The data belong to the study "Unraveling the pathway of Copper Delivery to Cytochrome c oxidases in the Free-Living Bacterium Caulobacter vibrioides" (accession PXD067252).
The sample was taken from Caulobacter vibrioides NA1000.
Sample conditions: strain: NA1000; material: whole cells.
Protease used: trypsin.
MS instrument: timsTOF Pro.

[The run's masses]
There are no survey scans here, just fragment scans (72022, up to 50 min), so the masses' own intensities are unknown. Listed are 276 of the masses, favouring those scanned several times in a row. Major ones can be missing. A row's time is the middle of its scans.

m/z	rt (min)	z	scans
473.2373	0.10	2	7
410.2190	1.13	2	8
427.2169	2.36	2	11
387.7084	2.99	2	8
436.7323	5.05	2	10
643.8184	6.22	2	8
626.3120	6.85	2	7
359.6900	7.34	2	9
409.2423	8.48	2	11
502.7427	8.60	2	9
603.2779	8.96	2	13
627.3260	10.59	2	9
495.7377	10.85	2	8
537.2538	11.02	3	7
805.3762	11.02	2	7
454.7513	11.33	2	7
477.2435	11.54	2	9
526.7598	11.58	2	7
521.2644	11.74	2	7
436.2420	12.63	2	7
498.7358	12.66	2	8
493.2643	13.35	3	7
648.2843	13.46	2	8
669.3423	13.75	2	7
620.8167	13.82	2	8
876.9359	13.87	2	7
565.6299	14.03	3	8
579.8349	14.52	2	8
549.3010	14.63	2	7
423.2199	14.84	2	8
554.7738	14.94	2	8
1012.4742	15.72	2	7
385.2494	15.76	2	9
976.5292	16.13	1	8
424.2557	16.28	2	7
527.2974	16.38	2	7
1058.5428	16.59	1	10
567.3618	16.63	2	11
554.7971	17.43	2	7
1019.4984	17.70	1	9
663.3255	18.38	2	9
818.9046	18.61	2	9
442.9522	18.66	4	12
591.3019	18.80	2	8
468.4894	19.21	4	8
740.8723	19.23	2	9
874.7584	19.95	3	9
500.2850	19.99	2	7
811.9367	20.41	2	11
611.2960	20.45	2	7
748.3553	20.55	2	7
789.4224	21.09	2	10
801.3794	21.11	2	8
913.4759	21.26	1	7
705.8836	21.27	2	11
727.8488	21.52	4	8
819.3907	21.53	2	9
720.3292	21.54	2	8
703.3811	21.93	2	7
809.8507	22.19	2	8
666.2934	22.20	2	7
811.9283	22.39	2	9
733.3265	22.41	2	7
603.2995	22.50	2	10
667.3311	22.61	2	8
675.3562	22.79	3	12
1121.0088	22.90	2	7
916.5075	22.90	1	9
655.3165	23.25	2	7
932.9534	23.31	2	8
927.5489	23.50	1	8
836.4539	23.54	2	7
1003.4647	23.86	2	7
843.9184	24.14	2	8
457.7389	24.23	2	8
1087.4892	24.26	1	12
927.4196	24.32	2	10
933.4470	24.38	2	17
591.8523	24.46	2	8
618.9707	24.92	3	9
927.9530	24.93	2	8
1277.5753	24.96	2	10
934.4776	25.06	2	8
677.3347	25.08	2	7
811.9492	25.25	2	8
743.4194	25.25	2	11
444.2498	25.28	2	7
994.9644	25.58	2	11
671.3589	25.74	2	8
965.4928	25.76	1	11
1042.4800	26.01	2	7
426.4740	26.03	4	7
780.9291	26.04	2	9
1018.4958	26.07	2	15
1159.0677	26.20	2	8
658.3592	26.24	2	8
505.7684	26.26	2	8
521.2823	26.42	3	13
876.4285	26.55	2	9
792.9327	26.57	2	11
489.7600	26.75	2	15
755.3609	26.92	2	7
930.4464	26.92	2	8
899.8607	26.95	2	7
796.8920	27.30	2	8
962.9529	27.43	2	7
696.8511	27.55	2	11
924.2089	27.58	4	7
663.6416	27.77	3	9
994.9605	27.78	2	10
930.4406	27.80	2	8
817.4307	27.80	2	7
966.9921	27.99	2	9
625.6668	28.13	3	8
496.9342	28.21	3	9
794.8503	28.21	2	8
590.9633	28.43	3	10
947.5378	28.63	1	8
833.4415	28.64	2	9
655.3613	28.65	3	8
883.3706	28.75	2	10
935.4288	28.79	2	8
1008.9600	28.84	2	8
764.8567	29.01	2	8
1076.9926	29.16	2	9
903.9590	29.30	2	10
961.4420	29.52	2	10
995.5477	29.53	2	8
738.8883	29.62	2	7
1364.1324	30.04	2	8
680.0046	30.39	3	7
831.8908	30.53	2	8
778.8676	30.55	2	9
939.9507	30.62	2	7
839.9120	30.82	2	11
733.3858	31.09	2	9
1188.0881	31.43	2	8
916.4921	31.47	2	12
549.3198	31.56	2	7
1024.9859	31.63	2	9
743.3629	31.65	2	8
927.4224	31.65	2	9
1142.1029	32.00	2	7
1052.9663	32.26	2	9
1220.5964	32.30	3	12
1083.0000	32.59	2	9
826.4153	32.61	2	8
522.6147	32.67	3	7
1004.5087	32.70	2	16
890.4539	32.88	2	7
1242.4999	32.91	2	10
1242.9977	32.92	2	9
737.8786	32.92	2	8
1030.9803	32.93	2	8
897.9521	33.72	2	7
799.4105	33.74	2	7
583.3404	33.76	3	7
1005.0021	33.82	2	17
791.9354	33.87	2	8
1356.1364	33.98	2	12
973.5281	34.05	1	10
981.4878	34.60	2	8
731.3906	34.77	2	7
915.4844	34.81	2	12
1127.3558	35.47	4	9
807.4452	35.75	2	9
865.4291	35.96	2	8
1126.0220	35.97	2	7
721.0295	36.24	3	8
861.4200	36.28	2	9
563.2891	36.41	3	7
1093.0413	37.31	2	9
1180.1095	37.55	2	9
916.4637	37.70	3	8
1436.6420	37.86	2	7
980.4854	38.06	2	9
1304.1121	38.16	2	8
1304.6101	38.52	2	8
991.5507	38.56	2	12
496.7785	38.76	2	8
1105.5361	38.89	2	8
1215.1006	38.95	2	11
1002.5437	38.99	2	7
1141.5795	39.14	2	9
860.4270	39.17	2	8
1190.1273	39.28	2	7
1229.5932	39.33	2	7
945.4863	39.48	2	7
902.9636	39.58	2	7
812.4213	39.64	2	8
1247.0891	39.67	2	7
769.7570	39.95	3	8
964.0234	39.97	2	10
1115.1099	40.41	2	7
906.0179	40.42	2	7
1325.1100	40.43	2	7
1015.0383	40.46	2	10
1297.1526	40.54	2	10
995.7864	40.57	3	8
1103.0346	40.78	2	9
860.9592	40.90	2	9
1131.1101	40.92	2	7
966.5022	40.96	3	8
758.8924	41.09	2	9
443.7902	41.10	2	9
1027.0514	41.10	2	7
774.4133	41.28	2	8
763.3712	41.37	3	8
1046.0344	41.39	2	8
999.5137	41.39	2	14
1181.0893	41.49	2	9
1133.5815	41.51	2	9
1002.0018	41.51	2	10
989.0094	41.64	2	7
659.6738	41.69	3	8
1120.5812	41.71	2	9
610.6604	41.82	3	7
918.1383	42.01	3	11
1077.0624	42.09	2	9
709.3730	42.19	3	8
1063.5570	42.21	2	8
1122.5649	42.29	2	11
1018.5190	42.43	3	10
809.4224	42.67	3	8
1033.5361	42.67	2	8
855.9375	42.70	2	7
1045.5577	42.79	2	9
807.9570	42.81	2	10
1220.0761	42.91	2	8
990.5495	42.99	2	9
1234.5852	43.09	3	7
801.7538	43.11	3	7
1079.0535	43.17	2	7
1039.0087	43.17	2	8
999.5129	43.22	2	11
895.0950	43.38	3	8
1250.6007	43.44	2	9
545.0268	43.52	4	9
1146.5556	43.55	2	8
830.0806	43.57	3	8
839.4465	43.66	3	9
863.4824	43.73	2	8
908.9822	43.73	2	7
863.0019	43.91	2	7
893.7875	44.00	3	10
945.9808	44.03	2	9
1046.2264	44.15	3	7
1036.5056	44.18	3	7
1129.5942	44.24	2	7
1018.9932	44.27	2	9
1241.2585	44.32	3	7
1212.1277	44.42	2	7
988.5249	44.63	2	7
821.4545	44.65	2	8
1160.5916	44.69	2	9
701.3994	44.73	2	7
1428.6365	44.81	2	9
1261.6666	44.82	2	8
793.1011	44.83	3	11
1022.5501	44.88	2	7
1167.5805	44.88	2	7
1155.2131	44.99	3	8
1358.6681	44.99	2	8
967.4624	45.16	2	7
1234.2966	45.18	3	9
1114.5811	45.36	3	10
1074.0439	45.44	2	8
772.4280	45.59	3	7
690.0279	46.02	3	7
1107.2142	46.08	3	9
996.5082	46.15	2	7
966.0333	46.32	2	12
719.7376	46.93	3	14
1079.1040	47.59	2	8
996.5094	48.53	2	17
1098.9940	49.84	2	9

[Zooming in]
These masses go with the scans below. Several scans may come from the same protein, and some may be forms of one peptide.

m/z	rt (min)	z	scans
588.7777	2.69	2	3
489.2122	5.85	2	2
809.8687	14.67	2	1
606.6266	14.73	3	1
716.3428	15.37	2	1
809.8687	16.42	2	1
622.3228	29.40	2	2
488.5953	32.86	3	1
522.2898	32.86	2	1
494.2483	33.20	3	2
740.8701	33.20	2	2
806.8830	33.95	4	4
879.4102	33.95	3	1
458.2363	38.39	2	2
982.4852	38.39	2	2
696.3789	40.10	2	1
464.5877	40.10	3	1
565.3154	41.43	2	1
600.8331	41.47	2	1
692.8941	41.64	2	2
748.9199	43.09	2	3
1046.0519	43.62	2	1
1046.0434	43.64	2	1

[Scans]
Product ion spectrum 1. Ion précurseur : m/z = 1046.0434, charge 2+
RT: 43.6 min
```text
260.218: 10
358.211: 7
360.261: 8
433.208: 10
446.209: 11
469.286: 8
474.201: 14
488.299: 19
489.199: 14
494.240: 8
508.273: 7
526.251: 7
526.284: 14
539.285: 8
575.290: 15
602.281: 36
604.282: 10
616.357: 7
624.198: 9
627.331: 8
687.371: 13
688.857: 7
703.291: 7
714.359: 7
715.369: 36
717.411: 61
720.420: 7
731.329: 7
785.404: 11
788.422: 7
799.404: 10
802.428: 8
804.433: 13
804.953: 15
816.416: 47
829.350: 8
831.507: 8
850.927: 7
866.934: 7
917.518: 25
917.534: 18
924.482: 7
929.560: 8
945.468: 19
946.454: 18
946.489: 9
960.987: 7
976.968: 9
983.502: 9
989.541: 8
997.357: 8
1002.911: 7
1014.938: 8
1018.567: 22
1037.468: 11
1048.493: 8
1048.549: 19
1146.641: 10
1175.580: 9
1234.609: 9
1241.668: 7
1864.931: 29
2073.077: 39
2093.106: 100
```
Fragment ions: -
First choice: unknown

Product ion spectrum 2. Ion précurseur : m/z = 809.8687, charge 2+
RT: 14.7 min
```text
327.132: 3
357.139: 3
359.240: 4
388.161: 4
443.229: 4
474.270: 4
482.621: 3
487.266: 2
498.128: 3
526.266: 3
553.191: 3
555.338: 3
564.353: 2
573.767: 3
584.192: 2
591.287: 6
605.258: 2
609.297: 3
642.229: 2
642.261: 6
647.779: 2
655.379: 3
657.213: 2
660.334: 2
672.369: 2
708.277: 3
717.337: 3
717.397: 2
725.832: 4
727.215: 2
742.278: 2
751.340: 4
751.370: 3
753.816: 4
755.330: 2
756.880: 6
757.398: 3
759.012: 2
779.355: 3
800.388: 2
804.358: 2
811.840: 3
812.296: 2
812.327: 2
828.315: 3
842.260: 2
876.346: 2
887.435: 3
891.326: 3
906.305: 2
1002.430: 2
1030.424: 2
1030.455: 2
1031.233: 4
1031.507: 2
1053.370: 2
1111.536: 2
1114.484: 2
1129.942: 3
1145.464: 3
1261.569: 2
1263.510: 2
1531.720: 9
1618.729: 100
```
Fragment ions: 359.240: y3, 443.229: y8-H2O++, 474.270: y4, 573.767: y11++, 609.297: y12++, 642.229: b7-NH3, 660.334: y6, 1030.455: b11, 1031.507: y10, 1145.464: b12, 1618.729: p
First choice: GETNADAGDKAN(deam)DAIR
Estimated confidence: moderate
Protein: NAD-specific glutamate dehydrogenase GdhZ (gdhZ, A0A0H3C571), if the peptide is right

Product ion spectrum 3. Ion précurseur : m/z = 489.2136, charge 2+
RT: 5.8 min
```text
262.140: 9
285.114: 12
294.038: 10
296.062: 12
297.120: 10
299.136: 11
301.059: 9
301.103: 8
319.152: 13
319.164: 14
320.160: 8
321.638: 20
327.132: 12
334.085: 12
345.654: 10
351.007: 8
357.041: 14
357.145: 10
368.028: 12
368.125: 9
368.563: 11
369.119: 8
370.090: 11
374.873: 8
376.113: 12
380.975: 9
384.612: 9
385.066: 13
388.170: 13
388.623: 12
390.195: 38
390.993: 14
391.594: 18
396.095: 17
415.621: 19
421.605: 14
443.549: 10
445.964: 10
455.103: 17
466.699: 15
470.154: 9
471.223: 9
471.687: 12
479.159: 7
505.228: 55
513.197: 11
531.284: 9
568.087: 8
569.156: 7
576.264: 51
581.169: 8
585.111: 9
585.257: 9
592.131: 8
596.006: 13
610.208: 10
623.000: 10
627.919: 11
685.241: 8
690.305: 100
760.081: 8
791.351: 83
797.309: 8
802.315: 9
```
Fragment ions: 262.140: y2, 319.164: y3, 345.654: y7++, 390.195: y4, 505.228: y5, 576.264: y6, 690.305: y7, 791.351: y8
First choice: GETNADAGDK
Estimated confidence: very high
Protein: NAD-specific glutamate dehydrogenase GdhZ (gdhZ, A0A0H3C571)

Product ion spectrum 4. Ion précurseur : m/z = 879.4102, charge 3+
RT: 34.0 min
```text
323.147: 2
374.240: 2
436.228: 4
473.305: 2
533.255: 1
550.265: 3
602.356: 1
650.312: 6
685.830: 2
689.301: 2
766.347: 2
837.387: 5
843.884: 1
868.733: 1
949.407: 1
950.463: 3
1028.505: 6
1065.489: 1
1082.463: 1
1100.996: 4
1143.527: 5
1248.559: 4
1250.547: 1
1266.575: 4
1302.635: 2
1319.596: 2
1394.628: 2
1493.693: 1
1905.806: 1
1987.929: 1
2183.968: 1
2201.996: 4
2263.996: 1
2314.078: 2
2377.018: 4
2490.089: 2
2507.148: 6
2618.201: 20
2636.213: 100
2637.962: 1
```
Fragment ions: 323.147: b4, 374.240: y3, 436.228: b5, 473.305: y4, 533.255: b11++, 550.265: b6, 602.356: y5, 650.312: y12++, 685.830: y13++, 689.301: b15-NH3++, 766.347: b8, 837.387: b9, 843.884: y16++, 949.407: b20++, 950.463: b10, 1028.505: y9, 1065.489: b11, 1082.463: b22++, 1100.996: y21++, 1143.527: y10, 1248.559: b13-H2O, 1266.575: b13, 1319.596: b14-H2O, 1394.628: b15, 1493.693: b16, 2183.968: y21-NH3, 2314.078: y22, 2377.018: b24, 2490.089: b25, 2636.213: p
First choice: AGGHINTDAIDNSAGVDSSDHEVNIK
Estimated confidence: very high
Protein: NAD-specific glutamate dehydrogenase GdhZ (gdhZ, A0A0H3C571)

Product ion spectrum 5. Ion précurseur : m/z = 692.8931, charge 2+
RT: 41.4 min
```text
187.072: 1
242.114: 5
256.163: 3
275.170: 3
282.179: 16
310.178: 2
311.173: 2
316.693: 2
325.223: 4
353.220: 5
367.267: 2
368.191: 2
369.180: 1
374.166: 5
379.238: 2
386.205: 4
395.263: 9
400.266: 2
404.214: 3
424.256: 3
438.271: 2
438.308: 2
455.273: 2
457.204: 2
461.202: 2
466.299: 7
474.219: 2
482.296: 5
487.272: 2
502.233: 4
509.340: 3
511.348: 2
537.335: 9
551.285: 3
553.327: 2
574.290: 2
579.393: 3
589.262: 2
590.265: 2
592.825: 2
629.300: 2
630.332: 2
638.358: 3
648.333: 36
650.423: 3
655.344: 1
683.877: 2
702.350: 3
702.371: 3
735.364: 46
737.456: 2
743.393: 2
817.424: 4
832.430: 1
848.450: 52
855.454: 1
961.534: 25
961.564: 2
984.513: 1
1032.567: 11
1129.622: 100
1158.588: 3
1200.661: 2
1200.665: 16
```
Fragment ions: 256.163: b3, 275.170: y2, 282.179: internal LAP, 325.223: a4, 353.220: b4, 368.191: y6++, 386.205: y3-H2O, 395.263: internal PAIL, 404.214: y3, 424.256: b5, 461.202: internal SPFE, 482.296: internal PAILS, 509.340: a6, 537.335: b6, 551.285: y4, 630.332: y5-H2O, 648.333: y5, 650.423: b7, 735.364: y6, 737.456: b8, 848.450: y7, 961.534: y8, 1032.567: y9, 1129.622: y10, 1200.661: y11
First choice: ALAPAILSPFEQK
Estimated confidence: very high
Protein: NAD-specific glutamate dehydrogenase GdhZ (gdhZ, A0A0H3C571)

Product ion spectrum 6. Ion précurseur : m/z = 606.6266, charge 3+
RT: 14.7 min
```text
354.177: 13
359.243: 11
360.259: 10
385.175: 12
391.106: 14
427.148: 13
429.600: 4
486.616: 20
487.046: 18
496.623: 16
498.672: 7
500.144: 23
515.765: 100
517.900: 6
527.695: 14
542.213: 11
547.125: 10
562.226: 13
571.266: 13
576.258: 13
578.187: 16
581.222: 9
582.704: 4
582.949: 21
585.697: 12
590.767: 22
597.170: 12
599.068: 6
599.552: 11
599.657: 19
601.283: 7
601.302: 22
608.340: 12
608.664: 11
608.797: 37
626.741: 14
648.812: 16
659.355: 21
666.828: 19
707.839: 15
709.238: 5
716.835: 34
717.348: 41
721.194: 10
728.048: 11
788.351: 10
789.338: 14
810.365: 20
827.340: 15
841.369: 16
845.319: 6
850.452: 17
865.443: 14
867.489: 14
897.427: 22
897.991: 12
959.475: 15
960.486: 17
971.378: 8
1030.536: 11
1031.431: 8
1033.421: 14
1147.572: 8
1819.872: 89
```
Fragment ions: 359.243: y3, 515.765: y10++, 571.266: b12-H2O++, 582.949: y17+++, 608.797: y12++, 659.355: y6, 707.839: y14-H2O++, 716.835: y14++, 788.351: b8, 841.369: b9-H2O, 959.475: y9, 960.486: y9 13C, 1030.536: y10, 1031.431: b11
First choice: AKGETN(deam)ADAGDKANDAIR
Estimated confidence: moderate
Protein: NAD-specific glutamate dehydrogenase GdhZ (gdhZ, A0A0H3C571), if the peptide is right

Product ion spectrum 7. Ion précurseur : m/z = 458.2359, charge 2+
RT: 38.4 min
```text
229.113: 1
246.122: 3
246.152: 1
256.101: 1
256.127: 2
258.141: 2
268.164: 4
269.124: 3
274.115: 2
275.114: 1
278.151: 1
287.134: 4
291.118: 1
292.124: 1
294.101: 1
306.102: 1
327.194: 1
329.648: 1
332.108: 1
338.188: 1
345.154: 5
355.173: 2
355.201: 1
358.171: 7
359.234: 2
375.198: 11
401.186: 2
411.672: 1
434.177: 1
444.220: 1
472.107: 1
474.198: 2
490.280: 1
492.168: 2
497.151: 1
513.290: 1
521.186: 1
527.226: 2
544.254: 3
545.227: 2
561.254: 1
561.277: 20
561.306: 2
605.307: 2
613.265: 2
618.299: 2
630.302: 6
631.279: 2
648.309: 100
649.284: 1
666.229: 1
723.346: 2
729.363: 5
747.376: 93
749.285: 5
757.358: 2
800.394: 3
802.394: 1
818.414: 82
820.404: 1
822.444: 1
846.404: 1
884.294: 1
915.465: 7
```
Fragment ions: 268.164: b3, 287.134: y2-NH3, 345.154: internal SWA, 355.201: b4, 358.171: y3-NH3, 375.198: y3, 444.220: internal AVSW, 474.198: internal SWAE, 544.254: y4-NH3, 561.277: y4, 630.302: y5-H2O, 631.279: y5-NH3, 648.309: y5, 723.346: b7-H2O, 729.363: y6-H2O, 747.376: y6, 818.414: y7, 915.465: p
First choice: PAVSWAER
Estimated confidence: very high
Protein: NAD-specific glutamate dehydrogenase GdhZ (gdhZ, A0A0H3C571)

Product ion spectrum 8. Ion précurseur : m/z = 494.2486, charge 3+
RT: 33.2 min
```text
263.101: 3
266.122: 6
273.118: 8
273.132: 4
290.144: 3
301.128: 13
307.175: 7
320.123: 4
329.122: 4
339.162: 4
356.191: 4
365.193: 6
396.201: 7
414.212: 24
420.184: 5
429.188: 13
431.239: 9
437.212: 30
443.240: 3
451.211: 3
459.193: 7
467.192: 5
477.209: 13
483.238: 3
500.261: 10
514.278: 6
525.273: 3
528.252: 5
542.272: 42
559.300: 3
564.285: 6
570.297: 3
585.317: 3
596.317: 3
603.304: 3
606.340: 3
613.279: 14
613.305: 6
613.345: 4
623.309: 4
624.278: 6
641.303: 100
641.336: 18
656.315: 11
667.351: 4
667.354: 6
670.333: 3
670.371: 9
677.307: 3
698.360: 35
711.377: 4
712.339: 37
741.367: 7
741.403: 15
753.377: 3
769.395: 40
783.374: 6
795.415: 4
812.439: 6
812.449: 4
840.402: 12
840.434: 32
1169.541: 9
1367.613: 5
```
Fragment ions: 263.101: internal FD, 266.122: internal HQ, 273.118: y2-NH3, 273.132: internal YH-CO, 290.144: y2, 301.128: internal YH, 320.123: internal GFD, 356.191: internal QVGA, 365.193: internal HQV, 396.201: b3-H2O, 414.212: b3, 420.184: y3-NH3, 429.188: internal YHQ, 437.212: y3, 467.192: internal FGFD, 477.209: y4-NH3, 514.278: a4, 528.252: internal YHQV, 542.272: b4, 613.345: a5, 624.278: y5-NH3, 641.303: y5, 641.336: b5, 698.360: b6, 712.339: y6, 741.403: a7, 769.395: b7, 783.374: y7, 812.439: a8, 840.402: y8, 840.434: b8
First choice: LYHQVGAAFGFDR
Estimated confidence: very high
Protein: NAD-specific glutamate dehydrogenase GdhZ (gdhZ, A0A0H3C571)

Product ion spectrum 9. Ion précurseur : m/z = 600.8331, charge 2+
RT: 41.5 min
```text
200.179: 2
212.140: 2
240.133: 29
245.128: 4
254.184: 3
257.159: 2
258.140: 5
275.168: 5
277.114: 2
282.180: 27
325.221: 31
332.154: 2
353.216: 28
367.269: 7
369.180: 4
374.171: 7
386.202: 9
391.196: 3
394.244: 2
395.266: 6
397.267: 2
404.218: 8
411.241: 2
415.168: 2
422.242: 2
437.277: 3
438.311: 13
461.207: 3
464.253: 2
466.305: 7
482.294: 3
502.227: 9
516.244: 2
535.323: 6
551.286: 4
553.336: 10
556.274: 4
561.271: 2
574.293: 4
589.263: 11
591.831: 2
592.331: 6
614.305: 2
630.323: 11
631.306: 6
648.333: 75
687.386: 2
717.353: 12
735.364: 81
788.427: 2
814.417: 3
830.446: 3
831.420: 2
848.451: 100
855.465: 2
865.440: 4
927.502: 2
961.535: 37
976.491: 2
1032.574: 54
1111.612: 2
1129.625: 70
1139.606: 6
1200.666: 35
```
Relative to scan 5, the neutral mass is about 184.12 Da lighter. The peaks in common include that scan's y3, y4, y5, y6, y7, y8, y9 and y10. Shifted by that mass: scan 5's b5 to 240.133 (b3 here), b6 to 353.216 (b4 here), b7 to 466.305 (b5 here), b8 to 553.336 (b6 here).
Fragment ions: 212.140: a3, 240.133: b3, 245.128: internal PF, 257.159: y2-H2O, 258.140: y2-NH3, 275.168: y2, 282.180: internal PAI, 325.221: a4, 353.216: b4, 374.171: internal PFE, 386.202: y3-H2O, 395.266: internal PAIL, 404.218: y3, 438.311: a5, 466.305: b5, 482.294: internal PAILS, 502.227: internal PFEQ, 535.323: b6-H2O, 551.286: y4, 553.336: b6, 591.831: p-H2O++, 592.331: p-NH3++, 630.323: y5-H2O, 631.306: y5-NH3, 648.333: y5, 717.353: y6-H2O, 735.364: y6, 830.446: y7-H2O, 831.420: y7-NH3, 848.451: y7, 961.535: y8, 1032.574: y9, 1111.612: y10-H2O, 1129.625: y10, 1200.666: p
First choice: APAILSPFEQK
Estimated confidence: very high
Protein: NAD-specific glutamate dehydrogenase GdhZ (gdhZ, A0A0H3C571)

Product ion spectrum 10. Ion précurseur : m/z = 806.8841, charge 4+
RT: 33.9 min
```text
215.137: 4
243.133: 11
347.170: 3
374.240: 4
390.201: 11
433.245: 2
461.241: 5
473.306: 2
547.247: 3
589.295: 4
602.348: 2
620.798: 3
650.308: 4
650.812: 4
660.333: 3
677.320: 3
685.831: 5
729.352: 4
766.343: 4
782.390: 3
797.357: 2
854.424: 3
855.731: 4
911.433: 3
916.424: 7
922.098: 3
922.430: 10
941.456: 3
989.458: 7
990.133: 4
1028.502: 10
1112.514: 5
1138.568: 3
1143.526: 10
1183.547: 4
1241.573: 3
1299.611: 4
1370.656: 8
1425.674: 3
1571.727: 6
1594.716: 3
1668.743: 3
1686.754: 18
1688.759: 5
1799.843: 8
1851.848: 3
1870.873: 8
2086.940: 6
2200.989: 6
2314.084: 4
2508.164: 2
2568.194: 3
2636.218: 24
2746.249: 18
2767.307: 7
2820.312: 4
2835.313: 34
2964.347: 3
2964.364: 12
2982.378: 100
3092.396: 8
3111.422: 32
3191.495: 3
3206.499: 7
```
Relative to scan 4, this peptide measures about 588.30 Da heavier. Shared peaks include that scan's y3, y4, y5, y9, y10, y12++, y13++ and y22. Moved by the same mass: that scan's b4 to 911.433 (b9 here), b6 to 1138.568 (b11 here), b9 to 1425.674 (b14 here).
Fragment ions: 215.137: a2, 243.133: b2, 347.170: internal FAQ, 374.240: y3, 390.201: b3, 433.245: a4, 461.241: b4, 473.306: y4, 589.295: b5, 602.348: y5, 650.308: y12++, 650.812: y12++ 13C, 660.333: b6, 677.320: y13-NH3++, 685.831: y13++, 729.352: y14++, 854.424: y7, 855.731: y25+++, 911.433: b9, 922.098: y27+++, 922.430: y27+++ 13C, 941.456: y8, 1028.502: y9, 1138.568: b11, 1143.526: y10, 1299.611: y12, 1370.656: y13, 1425.674: b14, 1571.727: y15, 1668.743: y16-H2O, 1686.754: y16, 1799.843: y17, 1870.873: y18, 2086.940: y20, 2200.989: y21, 2314.084: y22, 2508.164: y24, 2636.218: y26, 2746.249: y27-H2O, 2835.313: y28, 2964.364: y29-H2O, 2982.378: y29, 3111.422: y30
First choice: IEFAQAGGHINTDAIDNSAGVDSSDHEVNIK
Estimated confidence: very high
Protein: NAD-specific glutamate dehydrogenase GdhZ (gdhZ, A0A0H3C571)

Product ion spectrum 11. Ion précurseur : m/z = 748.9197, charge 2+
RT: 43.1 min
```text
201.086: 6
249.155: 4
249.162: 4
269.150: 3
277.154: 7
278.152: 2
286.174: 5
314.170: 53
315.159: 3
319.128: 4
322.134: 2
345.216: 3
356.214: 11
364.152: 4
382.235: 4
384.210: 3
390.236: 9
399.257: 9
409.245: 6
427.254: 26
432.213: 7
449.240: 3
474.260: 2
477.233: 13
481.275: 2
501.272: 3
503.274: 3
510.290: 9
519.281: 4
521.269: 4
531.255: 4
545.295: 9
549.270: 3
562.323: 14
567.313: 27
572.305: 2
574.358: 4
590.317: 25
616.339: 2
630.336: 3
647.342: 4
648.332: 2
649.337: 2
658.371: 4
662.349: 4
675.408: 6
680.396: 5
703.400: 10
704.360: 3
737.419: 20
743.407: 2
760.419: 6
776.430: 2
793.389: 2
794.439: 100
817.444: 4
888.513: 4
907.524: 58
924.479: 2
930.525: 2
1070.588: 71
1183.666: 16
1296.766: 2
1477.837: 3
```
Fragment ions: 201.086: b2, 277.154: internal LY, 286.174: a3, 314.170: b3, 390.236: internal LLY, 399.257: a4, 409.245: y3, 427.254: b4, 510.290: y4, 519.281: internal ELLY, 562.323: a5, 567.313: y5, 572.305: b5-H2O, 590.317: b5, 675.408: a6, 680.396: y6, 703.400: b6, 737.419: y7, 760.419: b7, 776.430: y8-H2O, 794.439: y8, 817.444: b8, 907.524: y9, 930.525: b9, 1070.588: y10, 1183.666: y11, 1296.766: y12
First choice: AELLYLGGIGTYVK
Estimated confidence: very high
Protein: NAD-specific glutamate dehydrogenase GdhZ (gdhZ, A0A0H3C571)

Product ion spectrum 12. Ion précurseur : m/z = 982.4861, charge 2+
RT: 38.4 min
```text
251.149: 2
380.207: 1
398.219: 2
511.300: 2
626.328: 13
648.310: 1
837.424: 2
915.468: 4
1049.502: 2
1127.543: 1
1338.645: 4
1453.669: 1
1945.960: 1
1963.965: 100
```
Fragment ions: 251.149: b2, 380.207: b3-H2O, 398.219: b3, 511.300: b4, 626.328: b5, 648.310: y5, 837.424: b7, 915.468: y8, 1049.502: b9, 1127.543: y10, 1338.645: y12, 1453.669: y13, 1963.965: p
First choice: HIFLDPNPDPAVSWAER
Estimated confidence: high
Protein: NAD-specific glutamate dehydrogenase GdhZ (gdhZ, A0A0H3C571)

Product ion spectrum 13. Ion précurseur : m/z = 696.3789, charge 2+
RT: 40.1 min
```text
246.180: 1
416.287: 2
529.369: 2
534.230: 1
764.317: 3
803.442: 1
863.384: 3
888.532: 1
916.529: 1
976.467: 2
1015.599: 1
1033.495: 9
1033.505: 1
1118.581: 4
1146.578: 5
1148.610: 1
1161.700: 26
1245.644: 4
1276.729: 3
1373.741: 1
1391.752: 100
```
Fragment ions: 246.180: y2, 416.287: y4, 529.369: y5, 534.230: b4, 764.317: b6, 863.384: b7, 976.467: b8, 1033.495: b9, 1118.581: a10, 1146.578: b10, 1161.700: y10, 1245.644: b11, 1276.729: y11, 1391.752: p
First choice: DDFRTEVLGLVK
Estimated confidence: very high
Protein: NAD-specific glutamate dehydrogenase GdhZ (gdhZ, A0A0H3C571)

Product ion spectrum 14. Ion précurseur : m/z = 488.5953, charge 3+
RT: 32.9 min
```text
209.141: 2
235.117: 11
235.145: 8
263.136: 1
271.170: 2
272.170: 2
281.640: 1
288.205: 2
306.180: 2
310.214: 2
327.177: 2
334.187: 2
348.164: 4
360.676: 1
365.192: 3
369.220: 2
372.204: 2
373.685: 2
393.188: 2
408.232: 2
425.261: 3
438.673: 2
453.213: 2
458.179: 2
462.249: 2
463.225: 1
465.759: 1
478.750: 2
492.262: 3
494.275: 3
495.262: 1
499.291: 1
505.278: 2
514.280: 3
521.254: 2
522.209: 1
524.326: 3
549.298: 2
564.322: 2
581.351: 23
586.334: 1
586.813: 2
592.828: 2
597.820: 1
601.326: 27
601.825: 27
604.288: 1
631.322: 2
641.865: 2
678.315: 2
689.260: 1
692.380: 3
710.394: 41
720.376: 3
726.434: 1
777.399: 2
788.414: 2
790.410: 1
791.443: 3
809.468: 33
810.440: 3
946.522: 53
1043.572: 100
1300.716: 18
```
Fragment ions: 235.117: internal PH, 235.145: a2, 263.136: b2, 288.205: y2, 334.187: internal PHV, 393.188: internal SAPH, 408.232: y3-NH3, 425.261: y3, 524.326: y4, 549.298: y10-NH3++, 564.322: y5-NH3, 581.351: y5, 601.326: y11++, 601.825: y11++ 13C, 692.380: y6-H2O, 710.394: y6, 791.443: y7-H2O, 809.468: y7, 946.522: y8, 1043.572: y9, 1300.716: y12
First choice: YVSAPHVEGVHLR
Estimated confidence: very high
Protein: NAD-specific glutamate dehydrogenase GdhZ (gdhZ, A0A0H3C571)

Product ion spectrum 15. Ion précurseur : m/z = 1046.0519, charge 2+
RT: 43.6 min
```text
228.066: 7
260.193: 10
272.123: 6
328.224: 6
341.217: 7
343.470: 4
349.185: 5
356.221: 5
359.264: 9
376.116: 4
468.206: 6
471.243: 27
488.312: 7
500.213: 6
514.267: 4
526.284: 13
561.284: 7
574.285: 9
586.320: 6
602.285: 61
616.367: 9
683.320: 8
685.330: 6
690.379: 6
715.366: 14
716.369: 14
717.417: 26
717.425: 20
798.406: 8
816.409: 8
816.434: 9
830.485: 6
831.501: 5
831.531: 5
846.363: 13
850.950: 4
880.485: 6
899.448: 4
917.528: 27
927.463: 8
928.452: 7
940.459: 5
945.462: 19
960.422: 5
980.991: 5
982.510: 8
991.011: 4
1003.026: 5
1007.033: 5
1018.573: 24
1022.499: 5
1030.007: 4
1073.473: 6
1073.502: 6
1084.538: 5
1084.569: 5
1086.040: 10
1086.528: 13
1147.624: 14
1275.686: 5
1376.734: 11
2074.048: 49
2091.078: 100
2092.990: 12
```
Fragment ions: 260.193: y2, 328.224: a3, 356.221: b3, 359.264: y3, 376.116: internal EDM, 471.243: b4, 488.312: y4, 574.285: a5, 602.285: b5, 616.367: y5, 715.366: b6, 717.417: y6, 798.406: b7-H2O, 816.409: b7, 830.485: y7, 917.528: y8, 927.463: b8-H2O, 945.462: b8, 980.991: y17-NH3++, 1018.573: y9, 1073.502: b9, 1275.686: y11, 1376.734: y12, 2091.078: p
First choice: LIEDMLTEQTSITQQ(deam)VLK
Estimated confidence: high
Not ruled out: LIEDMLTEQTSITQ(deam)QVLK (very low)
The doubt is over which residue is modified.
Protein: NAD-specific glutamate dehydrogenase GdhZ (gdhZ, A0A0H3C571)

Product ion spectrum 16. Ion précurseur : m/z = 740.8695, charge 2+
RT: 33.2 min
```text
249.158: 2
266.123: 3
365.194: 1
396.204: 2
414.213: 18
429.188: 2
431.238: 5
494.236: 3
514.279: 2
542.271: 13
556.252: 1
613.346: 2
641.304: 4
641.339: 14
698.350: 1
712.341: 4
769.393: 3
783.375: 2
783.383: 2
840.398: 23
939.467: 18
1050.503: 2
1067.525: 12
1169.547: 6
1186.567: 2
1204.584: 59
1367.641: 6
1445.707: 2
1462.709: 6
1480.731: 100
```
The same neutral mass as scan 8, at another charge and at about the same time. Recurring here: scan 8's b3, b4, b5, b7, y5, y6, y7 and y8.
Fragment ions: 249.158: a2, 266.123: internal HQ, 365.194: internal HQV, 396.204: b3-H2O, 414.213: b3, 429.188: internal YHQ, 494.236: y4, 514.279: a4, 542.271: b4, 613.346: a5, 641.304: y5, 641.339: b5, 712.341: y6, 769.393: b7, 783.375: y7, 840.398: y8, 939.467: y9, 1050.503: y10-NH3, 1067.525: y10, 1186.567: y11-H2O, 1204.584: y11, 1367.641: y12, 1480.731: p
First choice: LYHQVGAAFGFDR
Estimated confidence: very high
Protein: NAD-specific glutamate dehydrogenase GdhZ (gdhZ, A0A0H3C571)

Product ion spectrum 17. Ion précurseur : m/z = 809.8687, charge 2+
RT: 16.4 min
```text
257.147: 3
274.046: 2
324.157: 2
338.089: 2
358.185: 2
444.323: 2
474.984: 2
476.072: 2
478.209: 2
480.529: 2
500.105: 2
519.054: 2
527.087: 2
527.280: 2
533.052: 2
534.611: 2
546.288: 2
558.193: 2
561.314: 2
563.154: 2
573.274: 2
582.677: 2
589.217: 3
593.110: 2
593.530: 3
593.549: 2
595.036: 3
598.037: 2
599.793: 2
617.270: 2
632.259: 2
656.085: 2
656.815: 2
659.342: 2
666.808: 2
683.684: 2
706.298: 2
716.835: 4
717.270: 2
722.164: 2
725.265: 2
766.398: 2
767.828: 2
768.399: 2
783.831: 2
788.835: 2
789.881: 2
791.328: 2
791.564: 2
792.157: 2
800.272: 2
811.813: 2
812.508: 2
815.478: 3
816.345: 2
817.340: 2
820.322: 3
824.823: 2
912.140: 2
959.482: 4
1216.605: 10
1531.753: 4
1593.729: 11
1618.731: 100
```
Fragment ions: 573.274: y11++, 589.217: b6, 599.793: y12-H2O++, 659.342: y6, 716.835: y14++, 717.270: b8, 959.482: y9, 1216.605: y12, 1618.731: p
First choice: GETN(deam)ADAGDKANDAIR
Estimated confidence: low
Protein: NAD-specific glutamate dehydrogenase GdhZ (gdhZ, A0A0H3C571), if the peptide is right

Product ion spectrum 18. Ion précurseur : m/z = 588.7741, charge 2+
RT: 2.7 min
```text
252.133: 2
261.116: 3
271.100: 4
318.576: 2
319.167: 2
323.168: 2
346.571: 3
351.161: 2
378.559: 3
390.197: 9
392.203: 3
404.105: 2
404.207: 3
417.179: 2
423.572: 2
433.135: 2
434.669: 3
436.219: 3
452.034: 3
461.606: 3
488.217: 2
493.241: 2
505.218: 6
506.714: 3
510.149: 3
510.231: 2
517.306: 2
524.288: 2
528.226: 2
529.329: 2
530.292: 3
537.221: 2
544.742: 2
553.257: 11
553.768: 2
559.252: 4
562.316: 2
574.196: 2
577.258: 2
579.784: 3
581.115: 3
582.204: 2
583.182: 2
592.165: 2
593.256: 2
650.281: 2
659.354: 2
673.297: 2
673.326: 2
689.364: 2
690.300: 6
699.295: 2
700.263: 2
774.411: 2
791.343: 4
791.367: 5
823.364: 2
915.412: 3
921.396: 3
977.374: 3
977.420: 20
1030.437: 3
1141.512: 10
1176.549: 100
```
Against scan 3, this peptide measures about 199.12 Da heavier. Recurring here: that scan's y4, y5, y7 and y8.
Fragment ions: 390.197: y4, 505.218: y5, 506.714: b11-H2O++, 544.742: y11-NH3++, 553.257: y11++, 690.300: y7, 791.343: y8, 915.412: b10, 977.420: y10, 1030.437: b11, 1176.549: p
First choice: AKGETNADAGDK
Estimated confidence: high
Protein: NAD-specific glutamate dehydrogenase GdhZ (gdhZ, A0A0H3C571)

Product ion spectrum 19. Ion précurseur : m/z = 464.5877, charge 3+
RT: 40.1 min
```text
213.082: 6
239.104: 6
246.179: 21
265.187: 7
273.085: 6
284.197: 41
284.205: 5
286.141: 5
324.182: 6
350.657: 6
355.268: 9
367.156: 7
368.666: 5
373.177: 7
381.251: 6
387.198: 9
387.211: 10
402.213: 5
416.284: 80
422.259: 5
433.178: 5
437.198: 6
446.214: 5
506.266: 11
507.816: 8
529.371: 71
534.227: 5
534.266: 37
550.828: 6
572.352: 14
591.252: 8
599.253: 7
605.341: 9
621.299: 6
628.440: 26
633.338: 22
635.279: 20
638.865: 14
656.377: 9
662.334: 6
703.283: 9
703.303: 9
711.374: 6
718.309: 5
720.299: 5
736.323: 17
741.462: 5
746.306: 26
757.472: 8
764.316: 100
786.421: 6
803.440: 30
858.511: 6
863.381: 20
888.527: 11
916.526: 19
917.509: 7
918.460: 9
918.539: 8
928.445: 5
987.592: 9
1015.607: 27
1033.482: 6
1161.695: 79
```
Same neutral mass as scan 13, at another charge and at about the same time. The peaks in common include that scan's b4, b6, b7, b9, y2, y4, y5 and y10.
Fragment ions: 246.179: y2, 265.187: y5++, 284.197: internal LGL, 387.198: internal RTE, 416.284: y4, 507.816: y9++, 529.371: y5, 534.227: b4, 534.266: internal FRTE, 572.352: y10-H2O++, 628.440: y6, 635.279: b5, 638.865: y11++, 736.323: a6, 746.306: b6-H2O, 757.472: y7, 764.316: b6, 858.511: y8, 863.381: b7, 1033.482: b9, 1161.695: y10
First choice: DDFRTEVLGLVK
Estimated confidence: very high
Protein: NAD-specific glutamate dehydrogenase GdhZ (gdhZ, A0A0H3C571)

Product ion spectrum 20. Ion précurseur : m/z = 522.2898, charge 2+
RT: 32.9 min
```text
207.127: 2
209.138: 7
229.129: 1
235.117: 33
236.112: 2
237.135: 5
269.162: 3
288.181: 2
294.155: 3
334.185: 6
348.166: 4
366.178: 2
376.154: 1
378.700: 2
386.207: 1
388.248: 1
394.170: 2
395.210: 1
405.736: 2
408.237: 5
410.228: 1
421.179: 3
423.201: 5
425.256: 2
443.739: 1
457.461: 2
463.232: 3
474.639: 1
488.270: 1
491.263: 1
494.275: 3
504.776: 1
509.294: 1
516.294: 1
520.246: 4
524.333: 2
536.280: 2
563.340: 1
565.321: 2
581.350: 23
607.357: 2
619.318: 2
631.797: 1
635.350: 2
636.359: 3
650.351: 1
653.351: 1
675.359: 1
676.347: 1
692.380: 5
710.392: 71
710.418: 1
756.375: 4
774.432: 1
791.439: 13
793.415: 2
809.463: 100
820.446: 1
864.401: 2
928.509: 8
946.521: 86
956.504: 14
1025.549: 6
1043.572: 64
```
Compared with scan 14, this peptide measures about 420.20 Da lighter. Shared peaks include that scan's y3, y4, y5, y6, y7 and y8.
Fragment ions: 207.127: a2, 209.138: internal HV-CO, 235.117: b2, 237.135: internal HV, 294.155: internal GVH, 334.185: b3, 348.166: internal HVE-H2O, 366.178: internal HVE, 378.700: b7++, 408.237: y3-NH3, 423.201: internal HVEG, 425.256: y3, 463.232: b4, 520.246: b5, 524.333: y4, 581.350: y5, 619.318: b6, 692.380: y6-H2O, 710.392: y6, 756.375: b7, 791.439: y7-H2O, 809.463: y7, 928.509: y8-H2O, 946.521: y8, 1043.572: p
First choice: PHVEGVHLR
Estimated confidence: very high
Protein: NAD-specific glutamate dehydrogenase GdhZ (gdhZ, A0A0H3C571)

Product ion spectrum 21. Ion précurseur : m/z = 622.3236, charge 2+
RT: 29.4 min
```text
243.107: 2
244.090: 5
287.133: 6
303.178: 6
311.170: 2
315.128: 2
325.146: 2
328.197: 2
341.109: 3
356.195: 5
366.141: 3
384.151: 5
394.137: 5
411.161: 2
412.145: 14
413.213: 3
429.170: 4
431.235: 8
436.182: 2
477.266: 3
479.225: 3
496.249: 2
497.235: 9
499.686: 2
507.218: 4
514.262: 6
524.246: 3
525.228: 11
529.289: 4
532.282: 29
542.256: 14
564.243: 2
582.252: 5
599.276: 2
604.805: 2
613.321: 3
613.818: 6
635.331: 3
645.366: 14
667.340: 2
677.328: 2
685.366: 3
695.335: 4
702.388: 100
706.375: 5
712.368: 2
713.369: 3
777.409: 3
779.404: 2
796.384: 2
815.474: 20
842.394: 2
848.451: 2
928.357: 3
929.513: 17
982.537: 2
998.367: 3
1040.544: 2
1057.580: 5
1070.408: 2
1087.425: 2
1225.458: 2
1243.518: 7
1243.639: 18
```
Fragment ions: 243.107: internal GAN, 244.090: b3, 287.133: a4, 303.178: y3, 315.128: b4, 356.195: internal GANL, 411.161: b5-H2O, 412.145: b5-NH3, 429.170: b5, 431.235: y4, 514.262: a6, 524.246: b6-H2O, 525.228: b6-NH3, 529.289: y11++, 532.282: y5, 542.256: b6, 582.252: b7-NH3, 599.276: b7, 613.321: p-H2O++, 613.818: p-NH3++, 645.366: y6, 685.366: y7-NH3, 695.335: b8-NH3, 702.388: y7, 712.368: b8, 796.384: b9-NH3, 815.474: y8, 929.513: y9, 982.537: y10-H2O, 1040.544: y11-NH3, 1057.580: y11, 1243.639: p
First choice: GEGANLGLTQAGR
Estimated confidence: very high
Protein: NAD-specific glutamate dehydrogenase GdhZ (gdhZ, A0A0H3C571)

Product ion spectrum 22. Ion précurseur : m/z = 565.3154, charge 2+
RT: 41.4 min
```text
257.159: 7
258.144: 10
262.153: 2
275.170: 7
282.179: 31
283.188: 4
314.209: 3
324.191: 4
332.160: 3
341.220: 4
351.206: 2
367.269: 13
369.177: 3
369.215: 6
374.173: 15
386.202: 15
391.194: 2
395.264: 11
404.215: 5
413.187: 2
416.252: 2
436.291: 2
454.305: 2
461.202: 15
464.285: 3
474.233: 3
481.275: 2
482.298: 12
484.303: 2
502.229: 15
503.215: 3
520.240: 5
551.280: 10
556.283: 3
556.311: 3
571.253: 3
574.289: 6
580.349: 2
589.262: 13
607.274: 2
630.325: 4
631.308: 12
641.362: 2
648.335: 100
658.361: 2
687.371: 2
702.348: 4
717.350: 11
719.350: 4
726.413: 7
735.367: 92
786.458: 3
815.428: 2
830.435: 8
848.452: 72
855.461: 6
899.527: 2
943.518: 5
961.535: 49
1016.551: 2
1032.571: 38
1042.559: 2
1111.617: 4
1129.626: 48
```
Compared with scan 9, the neutral mass is about 71.04 Da lighter. Shared peaks include scan 9's y2, y3, y4, y5, y6, y7, y8 and y9. Moved by the same mass: scan 9's b4 to 282.179 (b3 here), b5 to 395.264 (b4 here), b6 to 482.298 (b5 here).
Fragment ions: 257.159: y2-H2O, 258.144: y2-NH3, 275.170: y2, 282.179: b3, 314.209: internal ILS, 332.160: internal SPF, 367.269: a4, 374.173: internal PFE, 386.202: y3-H2O, 395.264: b4, 404.215: y3, 454.305: a5, 461.202: internal SPFE, 464.285: b5-H2O, 481.275: y8++, 482.298: b5, 502.229: internal PFEQ, 551.280: y4, 556.311: p-H2O++, 630.325: y5-H2O, 631.308: y5-NH3, 648.335: y5, 717.350: y6-H2O, 726.413: b7, 735.367: y6, 830.435: y7-H2O, 848.452: y7, 855.461: b8, 943.518: y8-H2O, 961.535: y8, 1032.571: y9, 1129.626: p
First choice: PAILSPFEQK
Estimated confidence: very high
Protein: NAD-specific glutamate dehydrogenase GdhZ (gdhZ, A0A0H3C571)

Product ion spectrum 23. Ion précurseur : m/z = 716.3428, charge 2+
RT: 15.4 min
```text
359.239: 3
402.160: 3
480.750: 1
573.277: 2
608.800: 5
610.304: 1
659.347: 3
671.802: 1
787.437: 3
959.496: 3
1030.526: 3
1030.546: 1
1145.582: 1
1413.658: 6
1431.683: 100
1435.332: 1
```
Fragment ions: 359.239: y3, 402.160: b4, 573.277: y11++, 608.800: y12++, 659.347: y6, 787.437: y7, 959.496: y9, 1030.526: y10, 1431.683: p
First choice: TNADAGDKANDAIR
Estimated confidence: very high
Protein: NAD-specific glutamate dehydrogenase GdhZ (gdhZ, A0A0H3C571)

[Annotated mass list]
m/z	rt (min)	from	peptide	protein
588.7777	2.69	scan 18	AKGETNADAGDK	gdhZ
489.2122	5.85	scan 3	GETNADAGDK	gdhZ
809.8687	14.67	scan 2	GETNADAGDKAN(deam)DAIR (uncertain)	gdhZ, if the peptide is right
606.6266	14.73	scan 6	AKGETN(deam)ADAGDKANDAIR (uncertain)	gdhZ, if the peptide is right
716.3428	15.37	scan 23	TNADAGDKANDAIR	gdhZ
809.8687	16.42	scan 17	GETN(deam)ADAGDKANDAIR (uncertain)	gdhZ, if the peptide is right
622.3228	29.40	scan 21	GEGANLGLTQAGR	gdhZ
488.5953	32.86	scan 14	YVSAPHVEGVHLR	gdhZ
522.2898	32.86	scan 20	PHVEGVHLR	gdhZ
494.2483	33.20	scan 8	LYHQVGAAFGFDR	gdhZ
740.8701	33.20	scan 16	LYHQVGAAFGFDR	gdhZ
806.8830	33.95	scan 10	IEFAQAGGHINTDAIDNSAGVDSSDHEVNIK	gdhZ
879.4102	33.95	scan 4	AGGHINTDAIDNSAGVDSSDHEVNIK	gdhZ
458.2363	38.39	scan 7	PAVSWAER	gdhZ
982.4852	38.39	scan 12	HIFLDPNPDPAVSWAER	gdhZ
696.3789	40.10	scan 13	DDFRTEVLGLVK	gdhZ
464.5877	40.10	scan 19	DDFRTEVLGLVK	gdhZ
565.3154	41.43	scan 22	PAILSPFEQK	gdhZ
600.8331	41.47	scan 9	APAILSPFEQK	gdhZ
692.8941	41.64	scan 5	ALAPAILSPFEQK	gdhZ
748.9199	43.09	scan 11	AELLYLGGIGTYVK	gdhZ
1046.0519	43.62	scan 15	LIEDMLTEQTSITQQ(deam)VLK (site uncertain)	gdhZ
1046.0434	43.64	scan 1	unassigned	-

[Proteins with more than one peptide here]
- Scans 3, 4, 5, 7, 8, 9, 10, 11, 12, 13, 14, 15, 16, 18, 19, 20, 21, 22 and 23: 17 peptides of NAD-specific glutamate dehydrogenase GdhZ (gdhZ, A0A0H3C571). These scans cover residues 783-795, 811-822, 1001-1017, 1081-1112, 1124-1167, 1428-1440, 1491-1503 and 1525-1542 of its 1607 residues. Scans 2, 6 and 17 may belong here too.